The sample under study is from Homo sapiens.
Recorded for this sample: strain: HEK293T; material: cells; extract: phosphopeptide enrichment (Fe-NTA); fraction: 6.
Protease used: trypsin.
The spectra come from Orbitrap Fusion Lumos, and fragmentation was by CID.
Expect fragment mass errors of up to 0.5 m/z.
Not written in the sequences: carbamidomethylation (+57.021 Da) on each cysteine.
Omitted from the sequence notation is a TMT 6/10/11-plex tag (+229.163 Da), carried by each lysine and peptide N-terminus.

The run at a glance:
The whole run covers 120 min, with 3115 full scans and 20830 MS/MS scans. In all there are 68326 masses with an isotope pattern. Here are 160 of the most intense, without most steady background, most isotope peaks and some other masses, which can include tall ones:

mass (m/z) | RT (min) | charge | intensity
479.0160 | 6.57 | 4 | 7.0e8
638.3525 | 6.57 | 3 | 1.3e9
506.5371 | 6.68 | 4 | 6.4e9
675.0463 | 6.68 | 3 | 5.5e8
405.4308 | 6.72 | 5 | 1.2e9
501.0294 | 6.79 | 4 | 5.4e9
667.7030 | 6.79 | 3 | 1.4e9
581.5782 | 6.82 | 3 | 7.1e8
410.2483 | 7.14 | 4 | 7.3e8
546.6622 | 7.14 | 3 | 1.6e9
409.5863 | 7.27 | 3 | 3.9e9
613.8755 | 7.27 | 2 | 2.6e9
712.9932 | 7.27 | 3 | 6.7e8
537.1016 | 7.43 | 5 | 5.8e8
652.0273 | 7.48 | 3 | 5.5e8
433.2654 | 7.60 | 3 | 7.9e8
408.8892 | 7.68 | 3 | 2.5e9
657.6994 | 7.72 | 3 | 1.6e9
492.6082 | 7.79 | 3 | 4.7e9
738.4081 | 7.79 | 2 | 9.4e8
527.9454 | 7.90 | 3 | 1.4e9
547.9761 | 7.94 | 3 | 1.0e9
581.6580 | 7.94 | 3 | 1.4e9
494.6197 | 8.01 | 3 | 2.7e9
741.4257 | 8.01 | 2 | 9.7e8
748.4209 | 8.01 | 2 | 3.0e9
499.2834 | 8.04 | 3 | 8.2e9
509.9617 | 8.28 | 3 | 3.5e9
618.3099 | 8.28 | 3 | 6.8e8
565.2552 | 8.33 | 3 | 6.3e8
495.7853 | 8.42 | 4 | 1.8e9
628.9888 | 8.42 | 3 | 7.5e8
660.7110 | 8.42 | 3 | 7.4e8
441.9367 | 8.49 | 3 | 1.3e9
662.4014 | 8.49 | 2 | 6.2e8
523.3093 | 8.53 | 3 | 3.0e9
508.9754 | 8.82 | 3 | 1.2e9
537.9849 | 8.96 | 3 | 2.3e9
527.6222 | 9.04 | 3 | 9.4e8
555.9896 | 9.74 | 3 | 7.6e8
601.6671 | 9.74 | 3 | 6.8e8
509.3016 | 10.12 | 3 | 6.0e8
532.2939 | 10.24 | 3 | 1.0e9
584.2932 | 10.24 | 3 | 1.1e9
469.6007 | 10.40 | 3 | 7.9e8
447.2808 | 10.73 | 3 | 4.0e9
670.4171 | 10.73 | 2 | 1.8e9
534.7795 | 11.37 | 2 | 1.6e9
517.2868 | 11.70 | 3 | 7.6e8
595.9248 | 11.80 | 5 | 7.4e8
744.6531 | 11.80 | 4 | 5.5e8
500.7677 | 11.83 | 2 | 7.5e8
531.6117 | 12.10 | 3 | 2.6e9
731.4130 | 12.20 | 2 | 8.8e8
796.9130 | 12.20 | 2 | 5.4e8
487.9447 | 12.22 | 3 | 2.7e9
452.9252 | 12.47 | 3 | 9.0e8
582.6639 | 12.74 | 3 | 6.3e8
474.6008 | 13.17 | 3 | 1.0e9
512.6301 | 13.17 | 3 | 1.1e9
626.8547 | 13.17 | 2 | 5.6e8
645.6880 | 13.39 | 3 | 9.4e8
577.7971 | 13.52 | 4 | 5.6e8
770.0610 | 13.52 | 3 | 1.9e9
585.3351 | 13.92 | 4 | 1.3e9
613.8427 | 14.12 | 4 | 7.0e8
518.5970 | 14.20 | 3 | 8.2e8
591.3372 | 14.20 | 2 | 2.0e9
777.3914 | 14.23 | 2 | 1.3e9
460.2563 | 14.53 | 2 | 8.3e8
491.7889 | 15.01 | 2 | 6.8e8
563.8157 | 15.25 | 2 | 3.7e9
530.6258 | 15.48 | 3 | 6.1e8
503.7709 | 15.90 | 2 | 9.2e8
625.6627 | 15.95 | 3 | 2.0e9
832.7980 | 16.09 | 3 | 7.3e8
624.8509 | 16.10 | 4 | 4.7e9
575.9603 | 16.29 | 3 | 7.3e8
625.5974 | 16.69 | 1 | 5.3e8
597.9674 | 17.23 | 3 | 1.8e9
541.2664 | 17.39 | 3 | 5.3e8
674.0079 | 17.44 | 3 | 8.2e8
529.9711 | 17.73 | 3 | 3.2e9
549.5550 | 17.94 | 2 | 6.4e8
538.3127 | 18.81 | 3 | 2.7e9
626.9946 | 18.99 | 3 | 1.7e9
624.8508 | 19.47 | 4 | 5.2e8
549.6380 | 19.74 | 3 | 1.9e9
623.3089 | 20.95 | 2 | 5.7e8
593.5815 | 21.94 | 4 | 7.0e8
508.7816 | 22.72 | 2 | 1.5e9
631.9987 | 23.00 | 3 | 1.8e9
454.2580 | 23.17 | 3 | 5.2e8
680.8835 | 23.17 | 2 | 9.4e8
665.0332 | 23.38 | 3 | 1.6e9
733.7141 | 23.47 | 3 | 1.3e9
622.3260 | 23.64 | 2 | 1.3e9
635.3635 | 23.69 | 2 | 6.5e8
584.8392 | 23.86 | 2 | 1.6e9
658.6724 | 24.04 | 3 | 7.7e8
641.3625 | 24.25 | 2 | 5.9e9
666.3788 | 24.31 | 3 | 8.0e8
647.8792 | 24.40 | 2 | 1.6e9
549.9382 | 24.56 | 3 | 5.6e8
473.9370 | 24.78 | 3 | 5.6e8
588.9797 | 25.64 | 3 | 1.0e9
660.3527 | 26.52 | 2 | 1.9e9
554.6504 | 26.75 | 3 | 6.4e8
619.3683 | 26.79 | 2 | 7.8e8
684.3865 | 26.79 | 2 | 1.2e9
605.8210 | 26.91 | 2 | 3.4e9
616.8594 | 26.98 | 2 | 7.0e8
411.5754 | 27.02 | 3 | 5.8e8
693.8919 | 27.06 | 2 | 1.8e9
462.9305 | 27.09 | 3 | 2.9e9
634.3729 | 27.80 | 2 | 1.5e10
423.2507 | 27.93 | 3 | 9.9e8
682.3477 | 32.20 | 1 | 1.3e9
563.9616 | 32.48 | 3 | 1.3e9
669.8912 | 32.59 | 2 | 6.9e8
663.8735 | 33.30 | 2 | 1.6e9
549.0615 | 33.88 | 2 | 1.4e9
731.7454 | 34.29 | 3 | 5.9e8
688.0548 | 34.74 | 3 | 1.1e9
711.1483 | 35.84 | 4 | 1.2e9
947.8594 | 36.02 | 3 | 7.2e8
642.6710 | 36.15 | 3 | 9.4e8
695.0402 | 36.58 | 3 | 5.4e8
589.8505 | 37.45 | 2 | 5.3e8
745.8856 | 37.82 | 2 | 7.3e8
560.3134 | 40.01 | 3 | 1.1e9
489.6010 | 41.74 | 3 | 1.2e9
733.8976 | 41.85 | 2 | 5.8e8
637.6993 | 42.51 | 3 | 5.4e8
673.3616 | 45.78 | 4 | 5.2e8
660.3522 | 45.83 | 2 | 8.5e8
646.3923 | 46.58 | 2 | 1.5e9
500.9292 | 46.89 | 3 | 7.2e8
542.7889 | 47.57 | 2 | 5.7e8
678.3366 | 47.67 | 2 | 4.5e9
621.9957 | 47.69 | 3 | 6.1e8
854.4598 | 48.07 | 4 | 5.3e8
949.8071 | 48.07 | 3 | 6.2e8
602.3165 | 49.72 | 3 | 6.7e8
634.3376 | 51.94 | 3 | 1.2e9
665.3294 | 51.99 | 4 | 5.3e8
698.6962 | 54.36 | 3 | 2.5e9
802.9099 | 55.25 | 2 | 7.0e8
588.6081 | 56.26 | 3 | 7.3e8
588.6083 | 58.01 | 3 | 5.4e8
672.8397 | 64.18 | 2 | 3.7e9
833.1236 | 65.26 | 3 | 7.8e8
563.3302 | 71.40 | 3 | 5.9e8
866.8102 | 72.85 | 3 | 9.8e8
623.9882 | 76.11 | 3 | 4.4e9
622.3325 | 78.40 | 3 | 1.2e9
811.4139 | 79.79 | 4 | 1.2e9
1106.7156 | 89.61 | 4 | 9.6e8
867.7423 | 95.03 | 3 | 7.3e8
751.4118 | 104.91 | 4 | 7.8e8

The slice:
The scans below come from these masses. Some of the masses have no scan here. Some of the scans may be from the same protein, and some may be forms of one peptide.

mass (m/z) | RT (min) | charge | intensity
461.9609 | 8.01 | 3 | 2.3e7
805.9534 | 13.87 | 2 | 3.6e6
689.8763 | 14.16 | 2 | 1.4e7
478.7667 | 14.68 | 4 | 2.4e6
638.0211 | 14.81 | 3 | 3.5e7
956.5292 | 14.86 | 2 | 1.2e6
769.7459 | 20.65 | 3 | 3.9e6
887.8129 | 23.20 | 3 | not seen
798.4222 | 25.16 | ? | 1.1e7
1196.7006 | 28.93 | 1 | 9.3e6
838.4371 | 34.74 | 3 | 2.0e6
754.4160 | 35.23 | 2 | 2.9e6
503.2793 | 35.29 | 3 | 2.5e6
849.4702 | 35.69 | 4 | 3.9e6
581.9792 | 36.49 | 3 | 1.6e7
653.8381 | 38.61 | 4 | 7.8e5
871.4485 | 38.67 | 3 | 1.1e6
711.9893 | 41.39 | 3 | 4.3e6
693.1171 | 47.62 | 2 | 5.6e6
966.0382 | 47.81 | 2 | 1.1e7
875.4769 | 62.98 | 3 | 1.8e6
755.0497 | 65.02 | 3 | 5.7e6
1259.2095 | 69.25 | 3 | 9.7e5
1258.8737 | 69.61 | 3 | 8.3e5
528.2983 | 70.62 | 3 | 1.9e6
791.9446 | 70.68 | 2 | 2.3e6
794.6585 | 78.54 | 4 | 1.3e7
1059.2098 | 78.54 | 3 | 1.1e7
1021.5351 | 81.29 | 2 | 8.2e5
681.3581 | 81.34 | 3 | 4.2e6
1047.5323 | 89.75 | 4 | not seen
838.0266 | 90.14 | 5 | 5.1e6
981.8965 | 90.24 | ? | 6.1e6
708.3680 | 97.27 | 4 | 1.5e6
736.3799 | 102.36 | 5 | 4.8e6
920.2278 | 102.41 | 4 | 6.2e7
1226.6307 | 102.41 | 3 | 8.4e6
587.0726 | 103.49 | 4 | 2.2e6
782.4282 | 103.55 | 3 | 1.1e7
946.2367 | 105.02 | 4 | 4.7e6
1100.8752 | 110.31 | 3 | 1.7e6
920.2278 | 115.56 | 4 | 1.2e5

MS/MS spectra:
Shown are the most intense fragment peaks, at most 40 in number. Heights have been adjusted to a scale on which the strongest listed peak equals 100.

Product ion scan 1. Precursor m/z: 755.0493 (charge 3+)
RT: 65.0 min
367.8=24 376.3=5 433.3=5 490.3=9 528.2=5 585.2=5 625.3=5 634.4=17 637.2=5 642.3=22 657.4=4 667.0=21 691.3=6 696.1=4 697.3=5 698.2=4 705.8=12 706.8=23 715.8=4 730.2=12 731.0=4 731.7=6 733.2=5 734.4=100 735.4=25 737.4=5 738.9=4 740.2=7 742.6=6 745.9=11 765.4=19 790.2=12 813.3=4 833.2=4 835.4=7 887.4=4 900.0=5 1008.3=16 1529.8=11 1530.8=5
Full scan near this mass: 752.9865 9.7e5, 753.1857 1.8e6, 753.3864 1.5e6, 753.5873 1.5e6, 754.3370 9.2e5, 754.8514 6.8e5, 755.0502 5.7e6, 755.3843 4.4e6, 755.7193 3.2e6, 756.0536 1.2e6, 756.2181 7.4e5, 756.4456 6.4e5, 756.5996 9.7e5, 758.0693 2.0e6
Candidate: TES[Phospho]LPSSQQYVPFGGK - 50% / T[Phospho]ESLPSSQQYVPFGGK - 20% / TESLPS[Phospho]SQQYVPFGGK - 10% / TESLPSS[Phospho]QQYVPFGGK - 10%
Same sequence; the site is what is uncertain.
Annotation under the best match: y5 2+ (367.8); y1 (376.3); y2 (433.3); y3 (490.3); b9-H3PO4 2+ (585.2); b9-H2O 2+ (625.3); b9 2+ (634.4); b4-H3PO4 (642.3); b10-H3PO4 2+ (667.0); b10-H2O 2+ (706.8); b10 2+ (715.8); y5 (734.4); y5 iso1 (735.4); b13 2+ (887.4); b11 (1529.8); b11 iso1 (1530.8)

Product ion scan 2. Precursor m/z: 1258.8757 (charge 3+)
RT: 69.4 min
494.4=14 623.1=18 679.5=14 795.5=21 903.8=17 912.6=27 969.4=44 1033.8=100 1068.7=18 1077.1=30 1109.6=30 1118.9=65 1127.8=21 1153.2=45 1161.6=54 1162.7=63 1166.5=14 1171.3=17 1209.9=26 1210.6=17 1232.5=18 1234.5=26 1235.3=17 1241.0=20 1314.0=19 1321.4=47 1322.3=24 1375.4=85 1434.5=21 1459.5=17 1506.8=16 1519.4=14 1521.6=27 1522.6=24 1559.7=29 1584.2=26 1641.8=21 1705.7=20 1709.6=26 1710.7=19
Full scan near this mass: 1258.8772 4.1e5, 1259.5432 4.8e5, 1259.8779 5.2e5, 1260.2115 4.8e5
Candidate: HLAGYESSSTLMTSELESTSLGDS[Phospho]DEEDTMSR - 50% / HLAGYESSSTLMTSELESTSLGDSDEEDTMS[Phospho]R - 20% / HLAGYESSSTLMTSELESTSLGDSDEEDT[Phospho]MSR - 10%
Same sequence; the site is what is uncertain.
Annotation under the best match: b7 2+ or y4 (494.4); b15 2+ (912.6); b16 2+ or b7-H2O (969.4); b17 2+ (1033.8); b18 2+ (1077.1); b19 2+ (1127.8); b9 (1161.6); b20 2+ (1171.3); b23 2+ (1314.0); y11 (1321.4); y11 iso1 (1322.3); y12 (1434.5); b12 (1506.8); b26 2+ (1519.4); y13 (1521.6); y13 iso1 (1522.6); y15 (1709.6); y15 iso1 (1710.7)

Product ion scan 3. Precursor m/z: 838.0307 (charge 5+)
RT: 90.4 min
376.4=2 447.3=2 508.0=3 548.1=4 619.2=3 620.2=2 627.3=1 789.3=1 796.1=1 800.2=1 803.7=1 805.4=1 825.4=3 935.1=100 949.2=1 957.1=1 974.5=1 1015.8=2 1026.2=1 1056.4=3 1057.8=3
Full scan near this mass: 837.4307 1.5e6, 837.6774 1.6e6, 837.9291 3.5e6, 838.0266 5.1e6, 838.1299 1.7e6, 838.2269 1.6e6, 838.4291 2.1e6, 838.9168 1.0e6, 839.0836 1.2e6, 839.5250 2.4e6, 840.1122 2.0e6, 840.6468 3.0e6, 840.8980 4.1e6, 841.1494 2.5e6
Candidate: LVS[Phospho]PPASAAASSPSSSPSPQPVSELDLSSEPQQLTAK - 10% / LVSPPASAAASSPSSS[Phospho]PSPQPVSELDLSSEPQQLTAK - 10% / LVSPPASAAASSPSSSPS[Phospho]PQPVSELDLSSEPQQLTAK - 10% / LVSPPASAAASS[Phospho]PSSSPSPQPVSELDLSSEPQQLTAK - 10%
Same sequence; the site is what is uncertain.
Annotation under the best match: y7 2+ (508.0)

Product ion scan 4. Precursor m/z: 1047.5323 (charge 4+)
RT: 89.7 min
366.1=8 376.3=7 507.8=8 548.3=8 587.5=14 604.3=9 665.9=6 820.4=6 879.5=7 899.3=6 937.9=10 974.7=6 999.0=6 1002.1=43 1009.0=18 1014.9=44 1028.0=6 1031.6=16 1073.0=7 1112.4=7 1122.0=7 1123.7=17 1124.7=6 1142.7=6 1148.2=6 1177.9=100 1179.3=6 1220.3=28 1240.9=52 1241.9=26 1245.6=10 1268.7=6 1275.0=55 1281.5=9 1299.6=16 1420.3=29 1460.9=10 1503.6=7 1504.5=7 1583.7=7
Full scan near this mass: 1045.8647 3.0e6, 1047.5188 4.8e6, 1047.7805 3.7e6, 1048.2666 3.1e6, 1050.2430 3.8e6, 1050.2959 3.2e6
Candidate: LVSPPASAAASSPSSS[Phospho]PSPQPVSELDLSSEPQQLTAK picked at isotope +1 - 20% / LVSPPASAAASSPSSSPS[Phospho]PQPVSELDLSSEPQQLTAK picked at isotope +1 - 20% / LVS[Phospho]PPASAAASSPSSSPSPQPVSELDLSSEPQQLTAK picked at isotope +1 - 10% / LVSPPASAAASS[Phospho]PSSSPSPQPVSELDLSSEPQQLTAK picked at isotope +1 - 10%
Same sequence; the site is what is uncertain.
Annotation under the best match: y1 (376.3); y7 2+ (507.8); y3 (548.3); y7 (1014.9); y21 2+ (1240.9); b12 (1268.7); y22-H3PO4 2+ (1275.0); y10-H2O (1299.6); y26 2+ (1503.6)

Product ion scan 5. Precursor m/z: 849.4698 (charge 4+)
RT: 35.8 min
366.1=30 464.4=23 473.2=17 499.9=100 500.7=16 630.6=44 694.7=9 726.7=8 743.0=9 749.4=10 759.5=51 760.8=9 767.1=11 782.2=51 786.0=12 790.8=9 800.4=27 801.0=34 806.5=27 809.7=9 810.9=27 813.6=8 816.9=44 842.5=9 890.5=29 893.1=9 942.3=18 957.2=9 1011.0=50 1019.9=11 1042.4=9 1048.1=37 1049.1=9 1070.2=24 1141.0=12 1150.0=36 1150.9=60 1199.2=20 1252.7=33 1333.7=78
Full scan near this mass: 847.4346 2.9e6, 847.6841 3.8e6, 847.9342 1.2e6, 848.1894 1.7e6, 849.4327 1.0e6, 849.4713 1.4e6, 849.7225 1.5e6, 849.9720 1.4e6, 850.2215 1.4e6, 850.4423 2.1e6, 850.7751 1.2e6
Candidate: KVTKN[Deamidated]EEPS[Phospho]EEEIDAPKPK - 55%
Annotation: y4 2+ (464.4); y2 (473.2); y5 2+ (499.9); b5 2+ (630.6); y9 2+ (743.0); a3 or b7 2+ (759.5); y3-NH3 (813.6); b9-H3PO4 2+ or y11-H3PO4 2+ (842.5); y12-H3PO4 2+ (890.5); b14-H3PO4 2+ (1150.0); b14 2+ (1199.2)

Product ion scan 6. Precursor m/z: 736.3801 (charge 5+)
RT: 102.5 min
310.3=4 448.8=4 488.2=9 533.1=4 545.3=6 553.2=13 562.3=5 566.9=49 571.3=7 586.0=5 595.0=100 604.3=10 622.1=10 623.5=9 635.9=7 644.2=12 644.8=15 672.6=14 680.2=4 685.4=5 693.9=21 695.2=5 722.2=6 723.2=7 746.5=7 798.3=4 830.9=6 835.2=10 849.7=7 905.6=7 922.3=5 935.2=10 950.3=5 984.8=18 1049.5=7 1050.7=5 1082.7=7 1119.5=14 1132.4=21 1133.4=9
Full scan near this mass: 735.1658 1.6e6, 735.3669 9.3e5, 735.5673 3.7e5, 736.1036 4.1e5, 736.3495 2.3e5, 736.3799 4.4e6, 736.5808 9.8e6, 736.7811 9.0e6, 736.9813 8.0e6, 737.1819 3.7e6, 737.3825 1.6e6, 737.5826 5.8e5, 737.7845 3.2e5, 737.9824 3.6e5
Candidate: ATMAQNENVVVQPVVAENIPVIPLSDS[Phospho]PPPSR - 85%
Annotation: b7 2+ (488.2); b3 (533.1); y5 (553.2); y10 2+ (566.9); b9 2+ (595.0); b4 (604.3); y6-H3PO4 (622.1); y11 2+ (623.5); y13-H3PO4 2+ or y12 2+ (672.6); b11 2+ (693.9); y7 or y15 2+ (835.2); y8 (922.3); y17 2+ (935.2); y18 2+ or y19-H3PO4 2+ (984.8); y20 2+ (1082.7); b19 2+ (1119.5); y10 (1132.4); y10 iso1 (1133.4)

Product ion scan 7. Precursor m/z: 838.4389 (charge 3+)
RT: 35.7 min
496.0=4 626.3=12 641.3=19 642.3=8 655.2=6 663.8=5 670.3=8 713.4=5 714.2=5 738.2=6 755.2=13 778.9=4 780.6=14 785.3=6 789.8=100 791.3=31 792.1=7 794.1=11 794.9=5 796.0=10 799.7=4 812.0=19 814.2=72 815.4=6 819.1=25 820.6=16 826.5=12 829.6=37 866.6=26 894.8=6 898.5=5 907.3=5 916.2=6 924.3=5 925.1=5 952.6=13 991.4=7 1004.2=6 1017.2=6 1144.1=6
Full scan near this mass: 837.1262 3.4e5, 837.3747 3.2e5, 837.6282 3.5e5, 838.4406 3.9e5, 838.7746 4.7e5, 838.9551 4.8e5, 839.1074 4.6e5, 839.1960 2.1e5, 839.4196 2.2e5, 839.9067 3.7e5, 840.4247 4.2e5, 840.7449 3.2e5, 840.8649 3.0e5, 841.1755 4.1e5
Candidate: VRTPEEASGLGVPPRPPTS[Phospho]TR - 30% / VRTPEEASGLGVPPRPPTST[Phospho]R - 15% / VRTPEEASGLGVPPRPPT[Phospho]STR - 15% / VRT[Phospho]PEEASGLGVPPRPPTSTR - 10%
Same sequence; the site is what is uncertain.
Annotation under the best match: b10-H2O 2+ (626.3); y5 (641.3); y5 iso1 (642.3); b11 2+ (663.8); y12-H2O 2+ (670.3); b12 2+ (713.4); y6 (738.2); b20 3+ (780.6); b6-NH3 (924.3); y8 (991.4)

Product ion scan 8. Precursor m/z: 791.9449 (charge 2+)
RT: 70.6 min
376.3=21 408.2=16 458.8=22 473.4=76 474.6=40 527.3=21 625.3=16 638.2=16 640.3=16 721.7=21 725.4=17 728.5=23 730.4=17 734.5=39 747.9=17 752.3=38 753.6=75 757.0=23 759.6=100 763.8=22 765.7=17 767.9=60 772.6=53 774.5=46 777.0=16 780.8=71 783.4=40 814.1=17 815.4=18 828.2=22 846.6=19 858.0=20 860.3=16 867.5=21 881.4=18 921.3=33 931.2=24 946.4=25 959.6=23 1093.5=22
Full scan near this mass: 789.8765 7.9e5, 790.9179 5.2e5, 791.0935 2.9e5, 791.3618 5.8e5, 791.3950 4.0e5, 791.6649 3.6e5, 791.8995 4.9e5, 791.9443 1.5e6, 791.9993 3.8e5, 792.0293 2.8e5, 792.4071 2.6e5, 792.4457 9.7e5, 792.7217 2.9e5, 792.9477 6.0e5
Candidate: S[Phospho]IDISATIPK - 75% / PSILS[Phospho]ASELK - 10%
More than one peptide fits the precursor and some of the fragments.
Annotation under the best match: y1 (376.3); y2 (473.4); b3-H3PO4 (527.3); b3 (625.3); b4-H3PO4 (640.3); p-H2O 2+ (783.4)

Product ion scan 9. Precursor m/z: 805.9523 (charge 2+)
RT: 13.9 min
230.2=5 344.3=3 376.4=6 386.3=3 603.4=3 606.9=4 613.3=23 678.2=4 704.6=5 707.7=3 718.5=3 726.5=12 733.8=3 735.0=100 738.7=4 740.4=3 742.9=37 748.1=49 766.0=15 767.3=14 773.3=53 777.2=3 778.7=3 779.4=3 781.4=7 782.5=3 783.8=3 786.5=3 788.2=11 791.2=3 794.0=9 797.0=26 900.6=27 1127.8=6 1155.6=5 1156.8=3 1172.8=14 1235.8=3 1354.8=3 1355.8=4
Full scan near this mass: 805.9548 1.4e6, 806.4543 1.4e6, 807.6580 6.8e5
Candidate: RGTS[Phospho]PVTQVK - 55% / RGT[Phospho]SPVTQVK - 35%
Same sequence; the site is what is uncertain.
Annotation under the best match: y1 (376.4); b1 (386.3); y3 (603.4); b4-H3PO4 or y9 2+ (613.3); y4 (704.6); y5-NH3 (786.5); p-H2O 2+ (797.0); y6 (900.6); y9-H3PO4 (1127.8); b9 (1235.8)

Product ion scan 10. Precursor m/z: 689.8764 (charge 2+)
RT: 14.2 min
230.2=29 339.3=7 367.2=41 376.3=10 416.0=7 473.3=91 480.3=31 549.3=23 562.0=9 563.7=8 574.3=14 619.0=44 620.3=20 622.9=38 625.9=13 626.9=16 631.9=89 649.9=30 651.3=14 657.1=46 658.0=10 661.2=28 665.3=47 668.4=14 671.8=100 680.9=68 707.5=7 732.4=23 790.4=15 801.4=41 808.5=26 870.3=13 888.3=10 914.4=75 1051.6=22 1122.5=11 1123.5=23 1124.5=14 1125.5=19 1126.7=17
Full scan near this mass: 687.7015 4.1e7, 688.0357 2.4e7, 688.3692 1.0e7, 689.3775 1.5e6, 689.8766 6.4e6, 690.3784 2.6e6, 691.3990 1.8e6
Candidate: HLS[Phospho]ASTPK - 98%
Annotation: a1 (339.3); b1 (367.2); y1 (376.3); y2 (473.3); b2 (480.3); b3-H3PO4 (549.3); y3 (574.3); b4-H3PO4 (620.3); p-H2O 2+ (680.9); b5-H3PO4 (707.5); y5 (732.4); y6-H3PO4 (801.4); b6-H3PO4 (808.5); y7-H3PO4 (914.4)

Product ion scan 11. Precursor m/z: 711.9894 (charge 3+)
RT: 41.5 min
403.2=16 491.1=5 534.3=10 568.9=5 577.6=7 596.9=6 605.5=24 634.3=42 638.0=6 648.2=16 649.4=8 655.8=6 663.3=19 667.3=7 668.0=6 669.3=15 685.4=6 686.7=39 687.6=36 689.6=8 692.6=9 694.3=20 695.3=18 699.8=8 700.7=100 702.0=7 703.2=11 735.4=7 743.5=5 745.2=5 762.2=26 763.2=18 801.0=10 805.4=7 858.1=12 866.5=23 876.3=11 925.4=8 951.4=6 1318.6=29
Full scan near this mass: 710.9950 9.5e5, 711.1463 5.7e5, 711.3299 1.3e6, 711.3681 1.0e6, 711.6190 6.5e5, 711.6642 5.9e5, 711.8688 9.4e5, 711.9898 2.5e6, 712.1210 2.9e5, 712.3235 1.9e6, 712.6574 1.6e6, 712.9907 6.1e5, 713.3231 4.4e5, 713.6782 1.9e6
Candidate: IS[Phospho]PSSLSNNYNNMNNR - 75% / ISPS[Phospho]SLSNNYNNMNNR - 10%
Same sequence; the site is what is uncertain.
Annotation under the best match: y3 (403.2); y4 (534.3); b9 2+ (605.5); b10-H3PO4 2+ (638.0); y5 (648.2); y5 iso1 (649.4); b10 2+ (686.7); b4 (694.3); y6-NH3 (745.2); y6 (762.2); b12 2+ (801.0); b13 2+ (866.5); y7 (925.4)

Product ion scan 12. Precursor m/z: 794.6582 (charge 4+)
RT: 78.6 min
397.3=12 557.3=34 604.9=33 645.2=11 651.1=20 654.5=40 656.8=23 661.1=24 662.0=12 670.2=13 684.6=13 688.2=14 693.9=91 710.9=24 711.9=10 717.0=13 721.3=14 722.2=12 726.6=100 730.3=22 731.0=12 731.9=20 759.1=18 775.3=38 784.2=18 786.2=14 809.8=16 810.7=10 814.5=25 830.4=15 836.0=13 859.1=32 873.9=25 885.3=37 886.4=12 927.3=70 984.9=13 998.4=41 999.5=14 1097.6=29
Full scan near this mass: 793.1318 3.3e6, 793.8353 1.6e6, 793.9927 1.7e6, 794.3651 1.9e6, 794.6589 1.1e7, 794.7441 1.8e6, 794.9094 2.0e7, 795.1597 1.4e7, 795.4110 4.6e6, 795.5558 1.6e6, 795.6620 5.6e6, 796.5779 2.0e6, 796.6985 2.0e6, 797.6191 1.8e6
Candidate: S[Phospho]PNREWEVLQPAPHQVITNLPEGVR - 99%
Annotation: y5 (557.3); b7 2+ (604.9); b8 2+ (654.5); y18 3+ (656.8); y6 (670.2); b9 2+ (710.9); b16 3+ (726.6); y13 2+ (730.3); b10 2+ (775.3); y7 (784.2); b12-H3PO4 2+ (809.8); y15 2+ (814.5); b12 2+ (859.1); y8 (885.3); y8 iso1 (886.4); y24 3+ or b14-H3PO4 2+ (927.3); y18 2+ (984.9); y9 (998.4); y9 iso1 (999.5); y10 (1097.6)

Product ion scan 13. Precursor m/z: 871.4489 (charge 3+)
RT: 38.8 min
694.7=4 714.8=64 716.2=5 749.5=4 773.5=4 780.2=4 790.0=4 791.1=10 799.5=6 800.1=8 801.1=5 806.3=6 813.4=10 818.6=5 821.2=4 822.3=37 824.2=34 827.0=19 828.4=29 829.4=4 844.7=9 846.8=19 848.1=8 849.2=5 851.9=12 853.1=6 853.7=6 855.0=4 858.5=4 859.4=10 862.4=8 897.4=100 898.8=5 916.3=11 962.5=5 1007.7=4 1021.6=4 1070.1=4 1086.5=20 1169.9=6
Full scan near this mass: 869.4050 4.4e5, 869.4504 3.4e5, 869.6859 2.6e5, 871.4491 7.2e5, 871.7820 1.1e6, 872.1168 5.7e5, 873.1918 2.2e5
Candidate: ENSQLDTS[Phospho]PPCLGGNKK - 85%
Annotation: y9 2+ (714.8); y10-H3PO4 2+ (749.5); y11-H3PO4 2+ (800.1); b13 2+ (855.0); b6 (916.3); y15-H3PO4 2+ (1021.6); b16-H3PO4 2+ (1070.1); b8-H3PO4 (1086.5)

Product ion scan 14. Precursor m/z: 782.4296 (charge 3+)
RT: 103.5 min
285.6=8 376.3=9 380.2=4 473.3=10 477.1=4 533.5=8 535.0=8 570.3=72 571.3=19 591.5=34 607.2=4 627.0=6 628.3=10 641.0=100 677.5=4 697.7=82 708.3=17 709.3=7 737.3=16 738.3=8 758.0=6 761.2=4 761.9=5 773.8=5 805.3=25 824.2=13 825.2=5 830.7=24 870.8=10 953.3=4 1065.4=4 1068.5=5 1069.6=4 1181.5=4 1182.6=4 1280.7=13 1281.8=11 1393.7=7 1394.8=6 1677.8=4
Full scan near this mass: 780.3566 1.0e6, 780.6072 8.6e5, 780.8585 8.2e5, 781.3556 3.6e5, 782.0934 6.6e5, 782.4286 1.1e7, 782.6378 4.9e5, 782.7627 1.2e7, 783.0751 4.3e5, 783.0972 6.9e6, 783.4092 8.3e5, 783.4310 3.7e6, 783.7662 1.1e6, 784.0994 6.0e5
Candidate: GLDIPEVDLVIQSS[Phospho]PPK - 98%
Annotation: y3 2+ (285.6); y1 (376.3); y2 (473.3); y7 2+ (533.5); b8 2+ (535.0); y3 (570.3); y3 iso1 (571.3); b9 2+ (591.5); b4 (628.3); b10 2+ (641.0); b11 2+ (697.7); y4 (737.3); y4 iso1 (738.3); b12 2+ (761.2); b13 2+ (805.3); y5 (824.2); y5 iso1 (825.2); y7 (1065.4); b8 (1068.5); b8 iso1 (1069.6); b9 (1181.5); b9 iso1 (1182.6); b10 (1280.7); b10 iso1 (1281.8); b14-H3PO4 (1677.8)

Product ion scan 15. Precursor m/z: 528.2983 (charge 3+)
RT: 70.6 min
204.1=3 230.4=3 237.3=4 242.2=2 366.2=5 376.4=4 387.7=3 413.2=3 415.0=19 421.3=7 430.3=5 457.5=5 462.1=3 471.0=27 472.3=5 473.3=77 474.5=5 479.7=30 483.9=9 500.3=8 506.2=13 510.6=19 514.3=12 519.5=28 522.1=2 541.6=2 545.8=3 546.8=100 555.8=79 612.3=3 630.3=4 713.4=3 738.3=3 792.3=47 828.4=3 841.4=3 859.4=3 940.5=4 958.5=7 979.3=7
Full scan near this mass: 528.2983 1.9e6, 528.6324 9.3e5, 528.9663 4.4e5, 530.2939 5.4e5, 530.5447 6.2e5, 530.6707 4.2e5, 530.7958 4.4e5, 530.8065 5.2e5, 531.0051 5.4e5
Candidate: SIDIS[Phospho]ATIPK - 80% / SIDISAT[Phospho]IPK - 10%
Same sequence; the site is what is uncertain.
Annotation under the best match: y2 2+ (237.3); y1 (376.4); b2 (430.3); y7-H3PO4 2+ (471.0); y2 (473.3); y2 iso1 (474.5); b8-H2O 2+ (546.8); b8 2+ (555.8)

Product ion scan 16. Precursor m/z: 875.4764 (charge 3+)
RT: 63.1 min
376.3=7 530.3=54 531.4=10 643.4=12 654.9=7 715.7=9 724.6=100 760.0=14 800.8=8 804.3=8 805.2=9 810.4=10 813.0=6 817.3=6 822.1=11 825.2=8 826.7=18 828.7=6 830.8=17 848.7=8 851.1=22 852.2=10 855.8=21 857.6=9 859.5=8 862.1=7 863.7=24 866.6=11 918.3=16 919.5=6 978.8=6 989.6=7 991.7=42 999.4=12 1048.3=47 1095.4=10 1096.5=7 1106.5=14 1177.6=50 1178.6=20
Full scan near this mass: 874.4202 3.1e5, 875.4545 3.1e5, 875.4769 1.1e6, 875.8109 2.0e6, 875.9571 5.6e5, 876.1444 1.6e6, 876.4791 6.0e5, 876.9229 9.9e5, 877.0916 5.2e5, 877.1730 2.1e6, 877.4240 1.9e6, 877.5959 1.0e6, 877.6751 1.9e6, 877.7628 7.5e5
Candidate: AQSVS[Phospho]PVQAPPPGGSAQLLPGK - 75% / AQS[Phospho]VSPVQAPPPGGSAQLLPGK - 15%
Same sequence; the site is what is uncertain.
Annotation under the best match: y1 (376.3); y3 (530.3); y3 iso1 (531.4); y4 (643.4); y13 2+ (724.6); y14 2+ (760.0); b16-H3PO4 2+ (822.1); b16-H2O 2+ (862.1); y6-H2O (866.6); b18 2+ (991.7); b19-H3PO4 2+ (999.4); b19 2+ (1048.3); b8 (1106.5); b9 (1177.6); b9 iso1 (1178.6)

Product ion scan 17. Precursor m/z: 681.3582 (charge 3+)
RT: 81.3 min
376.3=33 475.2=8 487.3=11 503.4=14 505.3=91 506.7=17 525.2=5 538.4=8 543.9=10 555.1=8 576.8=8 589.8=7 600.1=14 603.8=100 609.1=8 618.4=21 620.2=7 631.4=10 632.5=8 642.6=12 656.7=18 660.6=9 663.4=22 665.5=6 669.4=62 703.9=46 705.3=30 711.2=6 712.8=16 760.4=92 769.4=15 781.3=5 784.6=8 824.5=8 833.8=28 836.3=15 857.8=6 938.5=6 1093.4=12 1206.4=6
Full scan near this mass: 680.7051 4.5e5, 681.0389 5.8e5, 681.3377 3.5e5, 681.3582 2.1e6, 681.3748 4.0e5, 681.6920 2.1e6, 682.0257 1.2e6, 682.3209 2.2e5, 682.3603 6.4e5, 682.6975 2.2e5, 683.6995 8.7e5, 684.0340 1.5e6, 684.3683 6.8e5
Candidate: EQLT[Phospho]PSQIMSLEK - 98%
Annotation: y1 (376.3); y6 2+ (475.2); b2 or y2-H2O (487.3); y2 (505.3); b7-H2O 2+ (538.4); b8-H3PO4 2+ (555.1); b8 2+ (603.8); y3 (618.4); b9-H3PO4 2+ (620.2); y9 2+ (631.4); b9 2+ (669.4); b10-H2O 2+ (703.9); y4 (705.3); b10 2+ or y10-H2O 2+ (712.8); b11-H2O 2+ (760.4); b11 2+ or y11-H2O 2+ (769.4); b4 (781.3); y5 (836.3); b7 (1093.4)

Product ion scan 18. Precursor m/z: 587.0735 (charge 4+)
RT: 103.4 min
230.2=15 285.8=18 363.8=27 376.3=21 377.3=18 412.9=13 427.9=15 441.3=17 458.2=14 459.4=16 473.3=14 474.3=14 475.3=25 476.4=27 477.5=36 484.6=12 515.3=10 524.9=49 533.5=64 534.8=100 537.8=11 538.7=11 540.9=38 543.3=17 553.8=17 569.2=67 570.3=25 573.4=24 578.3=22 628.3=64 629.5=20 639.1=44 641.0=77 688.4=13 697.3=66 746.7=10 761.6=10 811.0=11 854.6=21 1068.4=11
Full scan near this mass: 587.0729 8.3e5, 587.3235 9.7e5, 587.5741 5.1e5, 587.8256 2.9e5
Same neutral mass as scan 14, in a different charge state and at about the same time. Shared peaks include scan 14's b8, b8 2+, b10 2+, b12 2+, y1, y2, y3 2+ and y7 2+.
Candidate: GLDIPEVDLVIQSS[Phospho]PPK - 85% / GLDIPEVDLVIQS[Phospho]SPPK - 15%
Same sequence; the site is what is uncertain.
Annotation under the best match: y3 2+ (285.8); y1 (376.3); y5 2+ (412.9); y6-H3PO4 2+ or b6 2+ (427.9); y2 (473.3); b3 (515.3); y7 2+ (533.5); b8 2+ (534.8); b4 (628.3); b4 iso1 (629.5); y9 2+ (639.1); b10 2+ (641.0); b11 2+ or y10 2+ (697.3); y11 2+ (746.7); b12 2+ (761.6); y12 2+ (811.0); b6 or y6-H3PO4 (854.6); b8 (1068.4)

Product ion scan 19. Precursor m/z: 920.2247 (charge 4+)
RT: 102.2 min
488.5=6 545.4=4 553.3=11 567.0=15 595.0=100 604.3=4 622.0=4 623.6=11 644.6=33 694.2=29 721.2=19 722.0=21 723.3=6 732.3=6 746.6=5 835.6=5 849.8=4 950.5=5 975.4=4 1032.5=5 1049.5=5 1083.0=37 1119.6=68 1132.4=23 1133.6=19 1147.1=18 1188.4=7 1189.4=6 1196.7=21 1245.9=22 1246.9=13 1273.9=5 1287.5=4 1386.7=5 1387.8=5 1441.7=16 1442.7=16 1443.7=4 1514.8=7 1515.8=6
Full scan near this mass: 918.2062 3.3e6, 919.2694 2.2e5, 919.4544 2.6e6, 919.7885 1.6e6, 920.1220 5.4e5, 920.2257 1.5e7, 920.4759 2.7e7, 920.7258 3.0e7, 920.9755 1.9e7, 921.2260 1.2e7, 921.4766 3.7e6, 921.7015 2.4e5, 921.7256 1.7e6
The same neutral mass as scan 6, at another charge and at about the same time. The peaks in common include scan 6's b4, b9 2+, b11 2+, b19 2+, y5, y10, y10 2+ and y20 2+.
Candidate: ATMAQNENVVVQPVVAENIPVIPLSDS[Phospho]PPPSR - 85%
Annotation: y5 (553.3); y10 2+ (567.0); b9 2+ (595.0); b4 (604.3); y11 2+ or y12-H3PO4 2+ (623.6); b10 2+ (644.6); b11 2+ (694.2); y13 2+ (721.2); b5 (732.3); b7 (975.4); y20 2+ (1083.0); b19 2+ (1119.6); y10 (1132.4); y10 iso1 (1133.6); b9 (1188.4); b9 iso1 (1189.4); y23 2+ (1245.9); b22 2+ (1273.9); b10 (1287.5); b11 (1386.7); b11 iso1 (1387.8); y13 (1441.7); y13 iso1 (1442.7); b12 (1514.8); b12 iso1 (1515.8)

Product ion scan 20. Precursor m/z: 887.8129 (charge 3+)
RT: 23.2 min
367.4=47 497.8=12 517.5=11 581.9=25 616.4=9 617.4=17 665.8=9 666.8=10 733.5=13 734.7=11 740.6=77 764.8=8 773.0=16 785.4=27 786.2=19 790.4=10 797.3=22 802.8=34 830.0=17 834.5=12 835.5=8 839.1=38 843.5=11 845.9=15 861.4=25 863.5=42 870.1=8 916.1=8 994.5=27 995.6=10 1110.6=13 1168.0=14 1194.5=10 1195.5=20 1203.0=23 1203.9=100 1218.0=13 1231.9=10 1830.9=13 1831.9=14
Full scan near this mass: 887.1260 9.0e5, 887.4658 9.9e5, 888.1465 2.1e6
Candidate: DKYEPAAVS[Phospho]EQGDKK - 99%
Annotation: y2 2+ (367.4); b4 2+ (497.8); y5 2+ (517.5); b6 2+ or y6 2+ (581.9); y7-H3PO4 2+ (616.4); b7 2+ (617.4); y7 2+ or y8-H3PO4 2+ (665.8); b8 2+ (666.8); y2 (733.5); y14-H3PO4 3+ (740.6); b11-H3PO4 2+ (830.0); y11 2+ (834.5); b11-H2O 2+ (870.1); b13-H3PO4 2+ (916.1); b4 (994.5); b4 iso1 (995.6); y14-H3PO4 2+ (1110.6); b13-H3PO4 (1830.9); b13-H3PO4 iso1 (1831.9)

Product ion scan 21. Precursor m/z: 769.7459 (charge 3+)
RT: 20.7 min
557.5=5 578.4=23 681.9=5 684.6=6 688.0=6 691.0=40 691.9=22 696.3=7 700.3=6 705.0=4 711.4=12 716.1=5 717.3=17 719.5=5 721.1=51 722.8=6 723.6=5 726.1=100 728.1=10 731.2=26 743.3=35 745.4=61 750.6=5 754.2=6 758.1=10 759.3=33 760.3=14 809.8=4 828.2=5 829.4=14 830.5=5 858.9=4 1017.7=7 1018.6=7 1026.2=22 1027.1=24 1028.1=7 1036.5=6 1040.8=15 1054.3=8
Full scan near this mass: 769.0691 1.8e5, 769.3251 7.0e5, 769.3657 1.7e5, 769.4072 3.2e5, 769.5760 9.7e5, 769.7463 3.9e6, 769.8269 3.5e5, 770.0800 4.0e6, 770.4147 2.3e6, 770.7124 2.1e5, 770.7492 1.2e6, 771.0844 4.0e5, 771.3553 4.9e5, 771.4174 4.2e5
Candidate: KLEGIRPES[Phospho]PAQGSGSR - 98%
Annotation: b6 2+ (578.4); y14-H3PO4 2+ or b8 2+ (691.0); b2 (700.3); y13 2+ (711.4); b9-H3PO4 2+ (726.1); y14-NH3 2+ or y14-H2O 2+ (731.2); y8 (759.3); y8 iso1 (760.3); b11-H3PO4 2+ (809.8); y9-H3PO4 (828.2); b3 (829.4); b3 iso1 (830.5); b11 2+ (858.9); y11-H3PO4 (1054.3)

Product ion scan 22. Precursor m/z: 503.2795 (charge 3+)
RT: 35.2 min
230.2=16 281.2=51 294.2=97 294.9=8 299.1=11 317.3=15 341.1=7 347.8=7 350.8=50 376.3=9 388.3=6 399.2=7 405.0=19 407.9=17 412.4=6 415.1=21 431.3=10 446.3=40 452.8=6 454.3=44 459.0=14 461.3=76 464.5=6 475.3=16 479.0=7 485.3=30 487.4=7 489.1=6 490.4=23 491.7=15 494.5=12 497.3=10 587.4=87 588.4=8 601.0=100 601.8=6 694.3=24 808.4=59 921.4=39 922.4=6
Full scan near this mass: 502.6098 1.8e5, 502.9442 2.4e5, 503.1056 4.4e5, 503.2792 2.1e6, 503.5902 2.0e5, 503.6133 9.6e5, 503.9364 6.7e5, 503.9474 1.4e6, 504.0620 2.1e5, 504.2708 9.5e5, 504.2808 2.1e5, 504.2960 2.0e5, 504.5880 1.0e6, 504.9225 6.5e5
Candidate: TS[Phospho]PVNLPNK - 90% / T[Phospho]SPVNLPNK - 10%
Same sequence; the site is what is uncertain.
Annotation under the best match: y3 2+ (294.2); b4-H3PO4 2+ (299.1); b4 2+ (347.8); y4 2+ (350.8); y1 (376.3); b5 2+ (405.0); y5 2+ (407.9); b6-H3PO4 2+ (412.4); b6 2+ (461.3); y2 (490.4); y3 (587.4); y3 iso1 (588.4); b4 (694.3); b5 (808.4); b6 (921.4); b6 iso1 (922.4)

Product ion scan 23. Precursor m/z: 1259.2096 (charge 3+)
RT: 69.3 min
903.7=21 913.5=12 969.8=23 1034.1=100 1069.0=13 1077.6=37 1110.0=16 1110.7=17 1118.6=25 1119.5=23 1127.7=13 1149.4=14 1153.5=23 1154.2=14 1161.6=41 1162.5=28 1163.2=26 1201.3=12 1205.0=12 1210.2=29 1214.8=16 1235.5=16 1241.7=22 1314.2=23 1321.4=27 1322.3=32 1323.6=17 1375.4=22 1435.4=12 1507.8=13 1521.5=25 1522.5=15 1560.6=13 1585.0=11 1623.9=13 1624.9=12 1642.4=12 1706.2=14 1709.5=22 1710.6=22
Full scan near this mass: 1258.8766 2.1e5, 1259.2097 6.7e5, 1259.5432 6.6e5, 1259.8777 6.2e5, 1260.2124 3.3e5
Candidate: HLAGYESSSTLMTSELESTSLGDSDEEDTMS[Phospho]R picked at isotope +1 - 15% / HLAGYESSSTLMTSELESTSLGDS[Phospho]DEEDTMSR picked at isotope +1 - 15% / HLAGYESSSTLMTSELESTSLGDSDEEDT[Phospho]MSR picked at isotope +1 - 10%
Same sequence; the site is what is uncertain.
Annotation under the best match: b19-H2O 2+ (1118.6); b19 2+ (1127.7); y9 (1149.4); b9 (1161.6); b9 iso1 (1162.5); y11 (1321.4); y13 (1521.5); y13 iso1 (1522.5); y15 (1709.5); y15 iso1 (1710.6)

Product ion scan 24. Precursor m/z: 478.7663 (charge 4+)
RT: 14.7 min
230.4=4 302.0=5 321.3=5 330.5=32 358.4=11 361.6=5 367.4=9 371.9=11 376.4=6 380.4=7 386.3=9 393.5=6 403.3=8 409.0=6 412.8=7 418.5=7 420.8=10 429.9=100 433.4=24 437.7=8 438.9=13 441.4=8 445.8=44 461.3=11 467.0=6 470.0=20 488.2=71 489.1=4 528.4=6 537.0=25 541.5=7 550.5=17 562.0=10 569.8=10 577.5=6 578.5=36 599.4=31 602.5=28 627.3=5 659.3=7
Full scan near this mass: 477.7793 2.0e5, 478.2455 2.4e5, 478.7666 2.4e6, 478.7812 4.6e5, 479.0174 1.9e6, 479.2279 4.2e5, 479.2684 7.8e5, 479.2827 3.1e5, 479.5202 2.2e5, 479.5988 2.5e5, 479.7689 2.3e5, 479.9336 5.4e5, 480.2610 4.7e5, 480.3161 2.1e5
Candidate: GSNNLKT[Phospho]PEGK - 99%
Annotation: y4 2+ (330.5); b5 2+ (358.4); y5-H3PO4 2+ (371.9); y1 (376.4); y5 2+ (420.8); y2 (433.4); y7 3+ (437.7); b3 (488.2); b3 iso1 (489.1); b6 2+ (537.0); y6-H3PO4 2+ (550.5); b7-H3PO4 2+ (578.5); y6 2+ (599.4); y4 (659.3)

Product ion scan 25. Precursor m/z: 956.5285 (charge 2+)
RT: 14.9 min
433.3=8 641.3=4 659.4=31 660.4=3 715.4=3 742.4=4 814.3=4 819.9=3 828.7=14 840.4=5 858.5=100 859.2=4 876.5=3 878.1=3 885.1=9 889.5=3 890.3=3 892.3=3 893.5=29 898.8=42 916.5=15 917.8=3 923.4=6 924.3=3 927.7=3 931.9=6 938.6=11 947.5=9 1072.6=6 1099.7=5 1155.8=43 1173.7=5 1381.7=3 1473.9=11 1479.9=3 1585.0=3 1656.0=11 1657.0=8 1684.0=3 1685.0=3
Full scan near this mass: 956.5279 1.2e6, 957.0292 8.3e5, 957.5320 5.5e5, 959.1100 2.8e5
Candidate: GSNNLKT[Phospho]PEGK - 90%
Annotation: y2 (433.3); y4-H2O (641.3); y4 (659.4); y4 iso1 (660.4); b5 (715.4); y5-H3PO4 (742.4); y5 (840.4); p-H2O 2+ (947.5); b6 (1072.6); y6-H3PO4 (1099.7); b7-H3PO4 (1155.8); b9-H3PO4 (1381.7); b9 (1479.9)

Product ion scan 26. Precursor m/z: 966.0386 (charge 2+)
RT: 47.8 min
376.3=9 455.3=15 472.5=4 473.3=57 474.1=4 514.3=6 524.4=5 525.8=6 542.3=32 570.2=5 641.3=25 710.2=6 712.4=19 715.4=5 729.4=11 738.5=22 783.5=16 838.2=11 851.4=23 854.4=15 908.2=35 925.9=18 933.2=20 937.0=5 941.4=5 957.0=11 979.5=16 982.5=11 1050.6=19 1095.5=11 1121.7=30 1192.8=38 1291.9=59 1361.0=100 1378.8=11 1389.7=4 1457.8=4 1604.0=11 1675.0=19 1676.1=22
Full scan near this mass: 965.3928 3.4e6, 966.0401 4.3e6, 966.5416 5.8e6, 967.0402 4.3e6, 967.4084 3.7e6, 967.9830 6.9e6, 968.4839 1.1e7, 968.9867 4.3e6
Candidate: unknown

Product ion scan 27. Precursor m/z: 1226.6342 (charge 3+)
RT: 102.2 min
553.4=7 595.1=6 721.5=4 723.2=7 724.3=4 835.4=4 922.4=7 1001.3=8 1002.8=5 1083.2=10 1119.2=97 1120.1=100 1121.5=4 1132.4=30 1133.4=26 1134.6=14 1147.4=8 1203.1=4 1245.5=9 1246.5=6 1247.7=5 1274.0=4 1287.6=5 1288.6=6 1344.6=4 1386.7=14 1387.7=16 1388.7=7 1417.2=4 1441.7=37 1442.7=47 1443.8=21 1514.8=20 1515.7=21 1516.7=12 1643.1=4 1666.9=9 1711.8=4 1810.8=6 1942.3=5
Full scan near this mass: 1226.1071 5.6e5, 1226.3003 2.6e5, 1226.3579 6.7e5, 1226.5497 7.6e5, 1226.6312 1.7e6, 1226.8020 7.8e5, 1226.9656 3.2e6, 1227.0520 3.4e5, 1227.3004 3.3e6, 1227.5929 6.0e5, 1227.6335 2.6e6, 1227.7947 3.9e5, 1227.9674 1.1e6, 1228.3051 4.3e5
The same neutral mass as scan 19, in a different charge state and at about the same time. The peaks in common include that scan's b11, b12, b19 2+, b22 2+, y5, y10, y13 and y13 2+.
Candidate: ATMAQNENVVVQPVVAENIPVIPLSDS[Phospho]PPPSR - 80% / ATMAQNENVVVQPVVAENIPVIPLS[Phospho]DSPPPSR - 5%
Same sequence; the site is what is uncertain.
Annotation under the best match: y5 (553.4); y13 2+ (721.5); y8 (922.4); b19 2+ (1119.2); y10 (1132.4); y10 iso1 (1133.4); y22-H3PO4 2+ (1147.4); y11 (1245.5); y11 iso1 (1246.5); b22 2+ (1274.0); b10 (1287.6); y12 (1344.6); b11 (1386.7); y26 2+ (1417.2); y13 (1441.7); b12 (1514.8); b12 iso1 (1515.7)

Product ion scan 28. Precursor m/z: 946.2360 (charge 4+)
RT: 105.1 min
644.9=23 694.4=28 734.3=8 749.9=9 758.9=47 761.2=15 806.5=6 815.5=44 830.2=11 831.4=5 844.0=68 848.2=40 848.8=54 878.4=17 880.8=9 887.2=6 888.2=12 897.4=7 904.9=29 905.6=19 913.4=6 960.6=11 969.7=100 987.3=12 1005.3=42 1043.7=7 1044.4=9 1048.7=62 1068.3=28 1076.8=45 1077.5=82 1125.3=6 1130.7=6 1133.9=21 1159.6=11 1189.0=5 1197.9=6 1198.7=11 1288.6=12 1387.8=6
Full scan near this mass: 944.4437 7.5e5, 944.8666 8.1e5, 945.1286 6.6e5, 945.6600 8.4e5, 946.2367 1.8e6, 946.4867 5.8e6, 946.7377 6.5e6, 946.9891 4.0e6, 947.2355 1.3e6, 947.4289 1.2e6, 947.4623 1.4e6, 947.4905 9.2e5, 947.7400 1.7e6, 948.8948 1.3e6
Candidate: VS[Phospho]PPASPTLEVELGSAELPLQGAVGPELPPGGGHGR - 70% / VSPPAS[Phospho]PTLEVELGSAELPLQGAVGPELPPGGGHGR - 15%
Same sequence; the site is what is uncertain.
Annotation under the best match: b10 2+ (644.9); b11 2+ (694.4); y8 (734.3); b12 2+ (758.9); b5 (761.2); b13 2+ (815.5); b14 2+ (844.0); y18 2+ (848.8); y19 2+ (904.9); y20-H2O 2+ (960.6); y20 2+ (969.7); y21 2+ (1005.3); b19-H3PO4 2+ (1043.7); b18 2+ (1044.4); y22 2+ (1048.7); y23 2+ (1077.5); y12 (1130.7); y24 2+ (1133.9); b9 (1159.6); y25-H2O 2+ (1189.0); y25 2+ (1197.9); b10 (1288.6); b11 (1387.8)

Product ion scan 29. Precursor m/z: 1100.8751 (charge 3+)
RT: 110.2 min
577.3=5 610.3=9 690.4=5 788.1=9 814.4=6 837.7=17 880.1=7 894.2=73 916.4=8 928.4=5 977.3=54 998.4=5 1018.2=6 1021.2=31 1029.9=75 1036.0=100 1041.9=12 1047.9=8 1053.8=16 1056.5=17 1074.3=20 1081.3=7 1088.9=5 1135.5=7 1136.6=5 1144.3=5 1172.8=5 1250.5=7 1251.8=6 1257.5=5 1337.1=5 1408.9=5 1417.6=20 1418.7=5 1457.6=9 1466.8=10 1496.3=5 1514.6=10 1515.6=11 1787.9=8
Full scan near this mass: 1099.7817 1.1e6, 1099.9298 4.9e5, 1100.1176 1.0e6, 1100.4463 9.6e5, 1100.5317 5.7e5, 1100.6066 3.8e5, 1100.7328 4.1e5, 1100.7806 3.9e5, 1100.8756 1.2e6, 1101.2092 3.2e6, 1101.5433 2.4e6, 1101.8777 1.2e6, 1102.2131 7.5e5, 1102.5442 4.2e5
Candidate: FAELPEFRPEEVLPS[Phospho]PTLQSLATS[Phospho]PR - 60% / FAELPEFRPEEVLPS[Phospho]PTLQS[Phospho]LATSPR - 15% / FAELPEFRPEEVLPS[Phospho]PTLQSLAT[Phospho]SPR - 10% / FAELPEFRPEEVLPS[Phospho]PT[Phospho]LQSLATSPR - 5%
Same sequence; the site is what is uncertain.
Annotation under the best match: b8 2+ (610.3); b4 (690.4); b11 2+ (788.1); y14 2+ (814.4); b12 2+ (837.7); b13 2+ (894.2); b6 (916.4); y16 2+ (928.4); b15-H3PO4 2+ (977.3); y18 2+ (1041.9); b16 2+ (1074.3); y10-H2O (1135.5); y20-H3PO4 2+ (1144.3); b18-H2O 2+ (1172.8); y11 (1250.5); y12 (1417.6); y12 iso1 (1418.7); y13 (1514.6); b24 2+ (1515.6)

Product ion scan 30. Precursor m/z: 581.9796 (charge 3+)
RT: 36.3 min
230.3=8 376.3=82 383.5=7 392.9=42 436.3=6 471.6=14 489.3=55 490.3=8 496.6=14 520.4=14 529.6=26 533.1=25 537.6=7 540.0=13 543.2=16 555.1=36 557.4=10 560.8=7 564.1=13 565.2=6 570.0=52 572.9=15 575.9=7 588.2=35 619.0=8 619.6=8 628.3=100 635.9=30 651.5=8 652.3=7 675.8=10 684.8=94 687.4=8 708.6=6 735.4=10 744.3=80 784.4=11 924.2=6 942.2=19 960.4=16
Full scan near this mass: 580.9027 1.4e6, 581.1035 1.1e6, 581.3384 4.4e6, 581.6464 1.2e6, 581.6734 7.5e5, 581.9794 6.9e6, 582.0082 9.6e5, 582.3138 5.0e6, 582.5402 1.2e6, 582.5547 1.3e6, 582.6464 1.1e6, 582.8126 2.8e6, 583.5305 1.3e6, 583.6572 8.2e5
Candidate: TNSSS[Phospho]SSPVVLK - 35% / TNSS[Phospho]SSSPVVLK - 25% / TNS[Phospho]SSSSPVVLK - 20% / TNSSSS[Phospho]SPVVLK - 5%
Same sequence; the site is what is uncertain.
Annotation under the best match: y1 (376.3); y5 2+ (392.9); y6 2+ (436.3); y2 (489.3); y2 iso1 (490.3); b8-H2O 2+ (520.4); b8 2+ or b9-H3PO4 2+ (529.6); b9-H2O 2+ (570.0); y3 (588.2); b10 2+ (628.3); b11-H3PO4 2+ (635.9); b11-H2O 2+ (675.8); b11 2+ (684.8); y4 (687.4); y5 (784.4); b7 (960.4)

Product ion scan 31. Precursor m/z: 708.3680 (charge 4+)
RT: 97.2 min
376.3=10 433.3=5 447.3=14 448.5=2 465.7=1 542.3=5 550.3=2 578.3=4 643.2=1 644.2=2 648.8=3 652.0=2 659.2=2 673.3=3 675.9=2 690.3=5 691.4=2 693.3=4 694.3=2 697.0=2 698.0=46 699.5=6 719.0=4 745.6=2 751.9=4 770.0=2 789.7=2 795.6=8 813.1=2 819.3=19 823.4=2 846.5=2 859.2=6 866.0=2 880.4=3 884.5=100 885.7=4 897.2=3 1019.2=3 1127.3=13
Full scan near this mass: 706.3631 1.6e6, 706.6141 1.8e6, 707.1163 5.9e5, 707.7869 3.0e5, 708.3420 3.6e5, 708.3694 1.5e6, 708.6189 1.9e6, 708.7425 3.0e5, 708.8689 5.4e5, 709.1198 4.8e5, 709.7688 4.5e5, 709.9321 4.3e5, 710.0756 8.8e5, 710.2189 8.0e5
Candidate: SS[Phospho]ILLDVKPWDDETDMAK - 60% / S[Phospho]SILLDVKPWDDETDMAK - 40%
Same sequence; the site is what is uncertain.
Annotation under the best match: y1 (376.3); y2 (447.3); y3 (578.3); b8-H3PO4 2+ (648.8); y4 (693.3); y4 iso1 (694.3); y10 2+ (719.0); a5 (795.6); b5 (823.4); b13 2+ (1019.2); b15 2+ (1127.3)

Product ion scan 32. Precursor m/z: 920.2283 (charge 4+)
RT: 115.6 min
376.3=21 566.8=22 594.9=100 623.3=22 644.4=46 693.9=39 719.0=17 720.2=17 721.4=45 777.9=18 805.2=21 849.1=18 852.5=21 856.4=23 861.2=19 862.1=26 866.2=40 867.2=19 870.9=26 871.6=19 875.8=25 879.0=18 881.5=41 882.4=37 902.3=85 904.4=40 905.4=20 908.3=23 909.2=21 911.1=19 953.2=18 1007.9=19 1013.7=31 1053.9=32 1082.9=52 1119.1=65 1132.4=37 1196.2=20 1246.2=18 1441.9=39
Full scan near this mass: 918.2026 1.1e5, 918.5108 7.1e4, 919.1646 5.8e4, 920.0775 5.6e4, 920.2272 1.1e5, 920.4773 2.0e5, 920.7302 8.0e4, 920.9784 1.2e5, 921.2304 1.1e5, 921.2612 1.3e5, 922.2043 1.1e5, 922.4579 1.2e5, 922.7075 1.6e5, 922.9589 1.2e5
Same precursor as scan 19, but 13 min later. The peaks in common include scan 19's b9 2+, b10 2+, b19 2+, y10, y10 2+, y13, y13 2+ and y20 2+.
Candidate: ATMAQNENVVVQPVVAENIPVIPLSDS[Phospho]PPPSR - 75% / ATMAQNENVVVQPVVAENIPVIPLSDSPPPS[Phospho]R - 15%
Same sequence; the site is what is uncertain.
Annotation under the best match: y10 2+ (566.8); b9 2+ (594.9); y11 2+ (623.3); b10 2+ (644.4); y13 2+ (721.4); y14 2+ (777.9); b18-H2O 2+ (1053.9); y20 2+ (1082.9); b19 2+ (1119.1); y10 (1132.4); y22 2+ (1196.2); y13 (1441.9)

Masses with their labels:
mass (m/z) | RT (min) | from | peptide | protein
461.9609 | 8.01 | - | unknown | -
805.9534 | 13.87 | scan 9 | RGTS[Phospho]PVTQVK (site uncertain) | SOX6
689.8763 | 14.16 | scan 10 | HLS[Phospho]ASTPK | CIC
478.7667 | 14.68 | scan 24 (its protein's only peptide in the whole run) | GSNNLKT[Phospho]PEGK | ELOA (rests on one peptide)
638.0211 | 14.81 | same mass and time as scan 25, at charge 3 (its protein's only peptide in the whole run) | GSNNLKT[Phospho]PEGK | ELOA (rests on one peptide)
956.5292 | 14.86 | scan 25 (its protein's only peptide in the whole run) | GSNNLKT[Phospho]PEGK | ELOA (rests on one peptide)
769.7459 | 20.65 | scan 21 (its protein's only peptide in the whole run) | KLEGIRPES[Phospho]PAQGSGSR | PALD1 (rests on one peptide)
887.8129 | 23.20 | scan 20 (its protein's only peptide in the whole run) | DKYEPAAVS[Phospho]EQGDKK | ATP1A1 (rests on one peptide)
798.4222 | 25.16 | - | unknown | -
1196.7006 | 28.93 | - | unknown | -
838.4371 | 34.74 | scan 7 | VRTPEEASGLGVPPRPPTS[Phospho]TR (only a guess) | CIC, if the peptide is right
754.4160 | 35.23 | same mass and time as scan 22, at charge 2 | TS[Phospho]PVNLPNK (site uncertain) | SOX6
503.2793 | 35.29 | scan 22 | TS[Phospho]PVNLPNK (site uncertain) | SOX6
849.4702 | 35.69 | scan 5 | KVTKN[Deamidated]EEPS[Phospho]EEEIDAPKPK (uncertain) | DDX21, if the peptide is right
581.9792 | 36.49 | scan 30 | TNSSS[Phospho]SSPVVLK (site uncertain) | EMSY
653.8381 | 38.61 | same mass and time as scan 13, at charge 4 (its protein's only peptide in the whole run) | ENSQLDTS[Phospho]PPCLGGNKK | BOLA1 (rests on one peptide)
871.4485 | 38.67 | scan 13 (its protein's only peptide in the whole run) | ENSQLDTS[Phospho]PPCLGGNKK | BOLA1 (rests on one peptide)
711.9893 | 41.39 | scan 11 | IS[Phospho]PSSLSNNYNNMNNR (site uncertain) | USP15
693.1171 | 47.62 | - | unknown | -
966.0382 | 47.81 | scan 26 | unknown | -
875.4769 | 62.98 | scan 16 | AQSVS[Phospho]PVQAPPPGGSAQLLPGK (site uncertain) | CIC
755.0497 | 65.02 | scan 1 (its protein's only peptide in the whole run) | TES[Phospho]LPSSQQYVPFGGK (site uncertain) | TIAM1 (rests on one peptide)
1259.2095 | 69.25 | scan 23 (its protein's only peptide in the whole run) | HLAGYESSSTLMTSELESTSLGDSDEEDTMS[Phospho]R picked at isotope +1 (only a guess) | DVL2, if the peptide is right (rests on one peptide)
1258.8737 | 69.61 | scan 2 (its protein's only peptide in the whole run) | HLAGYESSSTLMTSELESTSLGDS[Phospho]DEEDTMSR (site uncertain) | DVL2 (rests on one peptide)
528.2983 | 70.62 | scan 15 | SIDIS[Phospho]ATIPK (site uncertain) | NCAPH
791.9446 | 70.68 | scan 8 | S[Phospho]IDISATIPK (uncertain) | NCAPH, if the peptide is right
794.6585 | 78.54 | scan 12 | S[Phospho]PNREWEVLQPAPHQVITNLPEGVR | NCOR1
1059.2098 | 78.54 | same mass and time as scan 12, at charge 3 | S[Phospho]PNREWEVLQPAPHQVITNLPEGVR | NCOR1
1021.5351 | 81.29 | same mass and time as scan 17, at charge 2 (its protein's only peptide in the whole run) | EQLT[Phospho]PSQIMSLEK | TFAM (rests on one peptide)
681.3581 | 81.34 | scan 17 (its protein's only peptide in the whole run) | EQLT[Phospho]PSQIMSLEK | TFAM (rests on one peptide)
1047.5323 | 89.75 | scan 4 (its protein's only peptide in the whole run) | LVSPPASAAASSPSSS[Phospho]PSPQPVSELDLSSEPQQLTAK picked at isotope +1 (only a guess) | LSM14B (or a close relative), if the peptide is right (rests on one peptide)
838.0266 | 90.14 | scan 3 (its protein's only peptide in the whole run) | LVS[Phospho]PPASAAASSPSSSPSPQPVSELDLSSEPQQLTAK (only a guess) | LSM14B (or a close relative), if the peptide is right (rests on one peptide)
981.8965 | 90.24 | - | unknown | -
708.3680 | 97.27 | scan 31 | SS[Phospho]ILLDVKPWDDETDMAK (site uncertain) | EEF1B2
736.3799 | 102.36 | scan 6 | ATMAQNENVVVQPVVAENIPVIPLSDS[Phospho]PPPSR | NKTR
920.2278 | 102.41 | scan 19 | ATMAQNENVVVQPVVAENIPVIPLSDS[Phospho]PPPSR | NKTR
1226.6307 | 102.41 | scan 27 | ATMAQNENVVVQPVVAENIPVIPLSDS[Phospho]PPPSR (site uncertain) | NKTR
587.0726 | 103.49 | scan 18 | GLDIPEVDLVIQSS[Phospho]PPK (site uncertain) | DDX21
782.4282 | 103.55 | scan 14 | GLDIPEVDLVIQSS[Phospho]PPK | DDX21
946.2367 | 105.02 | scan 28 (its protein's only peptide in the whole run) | VS[Phospho]PPASPTLEVELGSAELPLQGAVGPELPPGGGHGR (site uncertain) | SH3RF1 (rests on one peptide)
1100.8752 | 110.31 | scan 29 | FAELPEFRPEEVLPS[Phospho]PTLQSLATS[Phospho]PR (site uncertain) | CIC
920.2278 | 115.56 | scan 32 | ATMAQNENVVVQPVVAENIPVIPLSDS[Phospho]PPPSR (site uncertain) | NKTR

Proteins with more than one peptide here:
- Scans 9 and 22: 2 peptides of Transcription factor SOX-6 (SOX6, P35712). These scans cover residues 408-417 and 453-461 of its 828 residues.
- Scans 10, 16 and 29: 3 peptides of Protein capicua homolog (CIC, Q96RK0). These scans cover residues 662-669, 1809-1830 and 2268-2293 of its 2517 residues. Scan 7 may belong here too.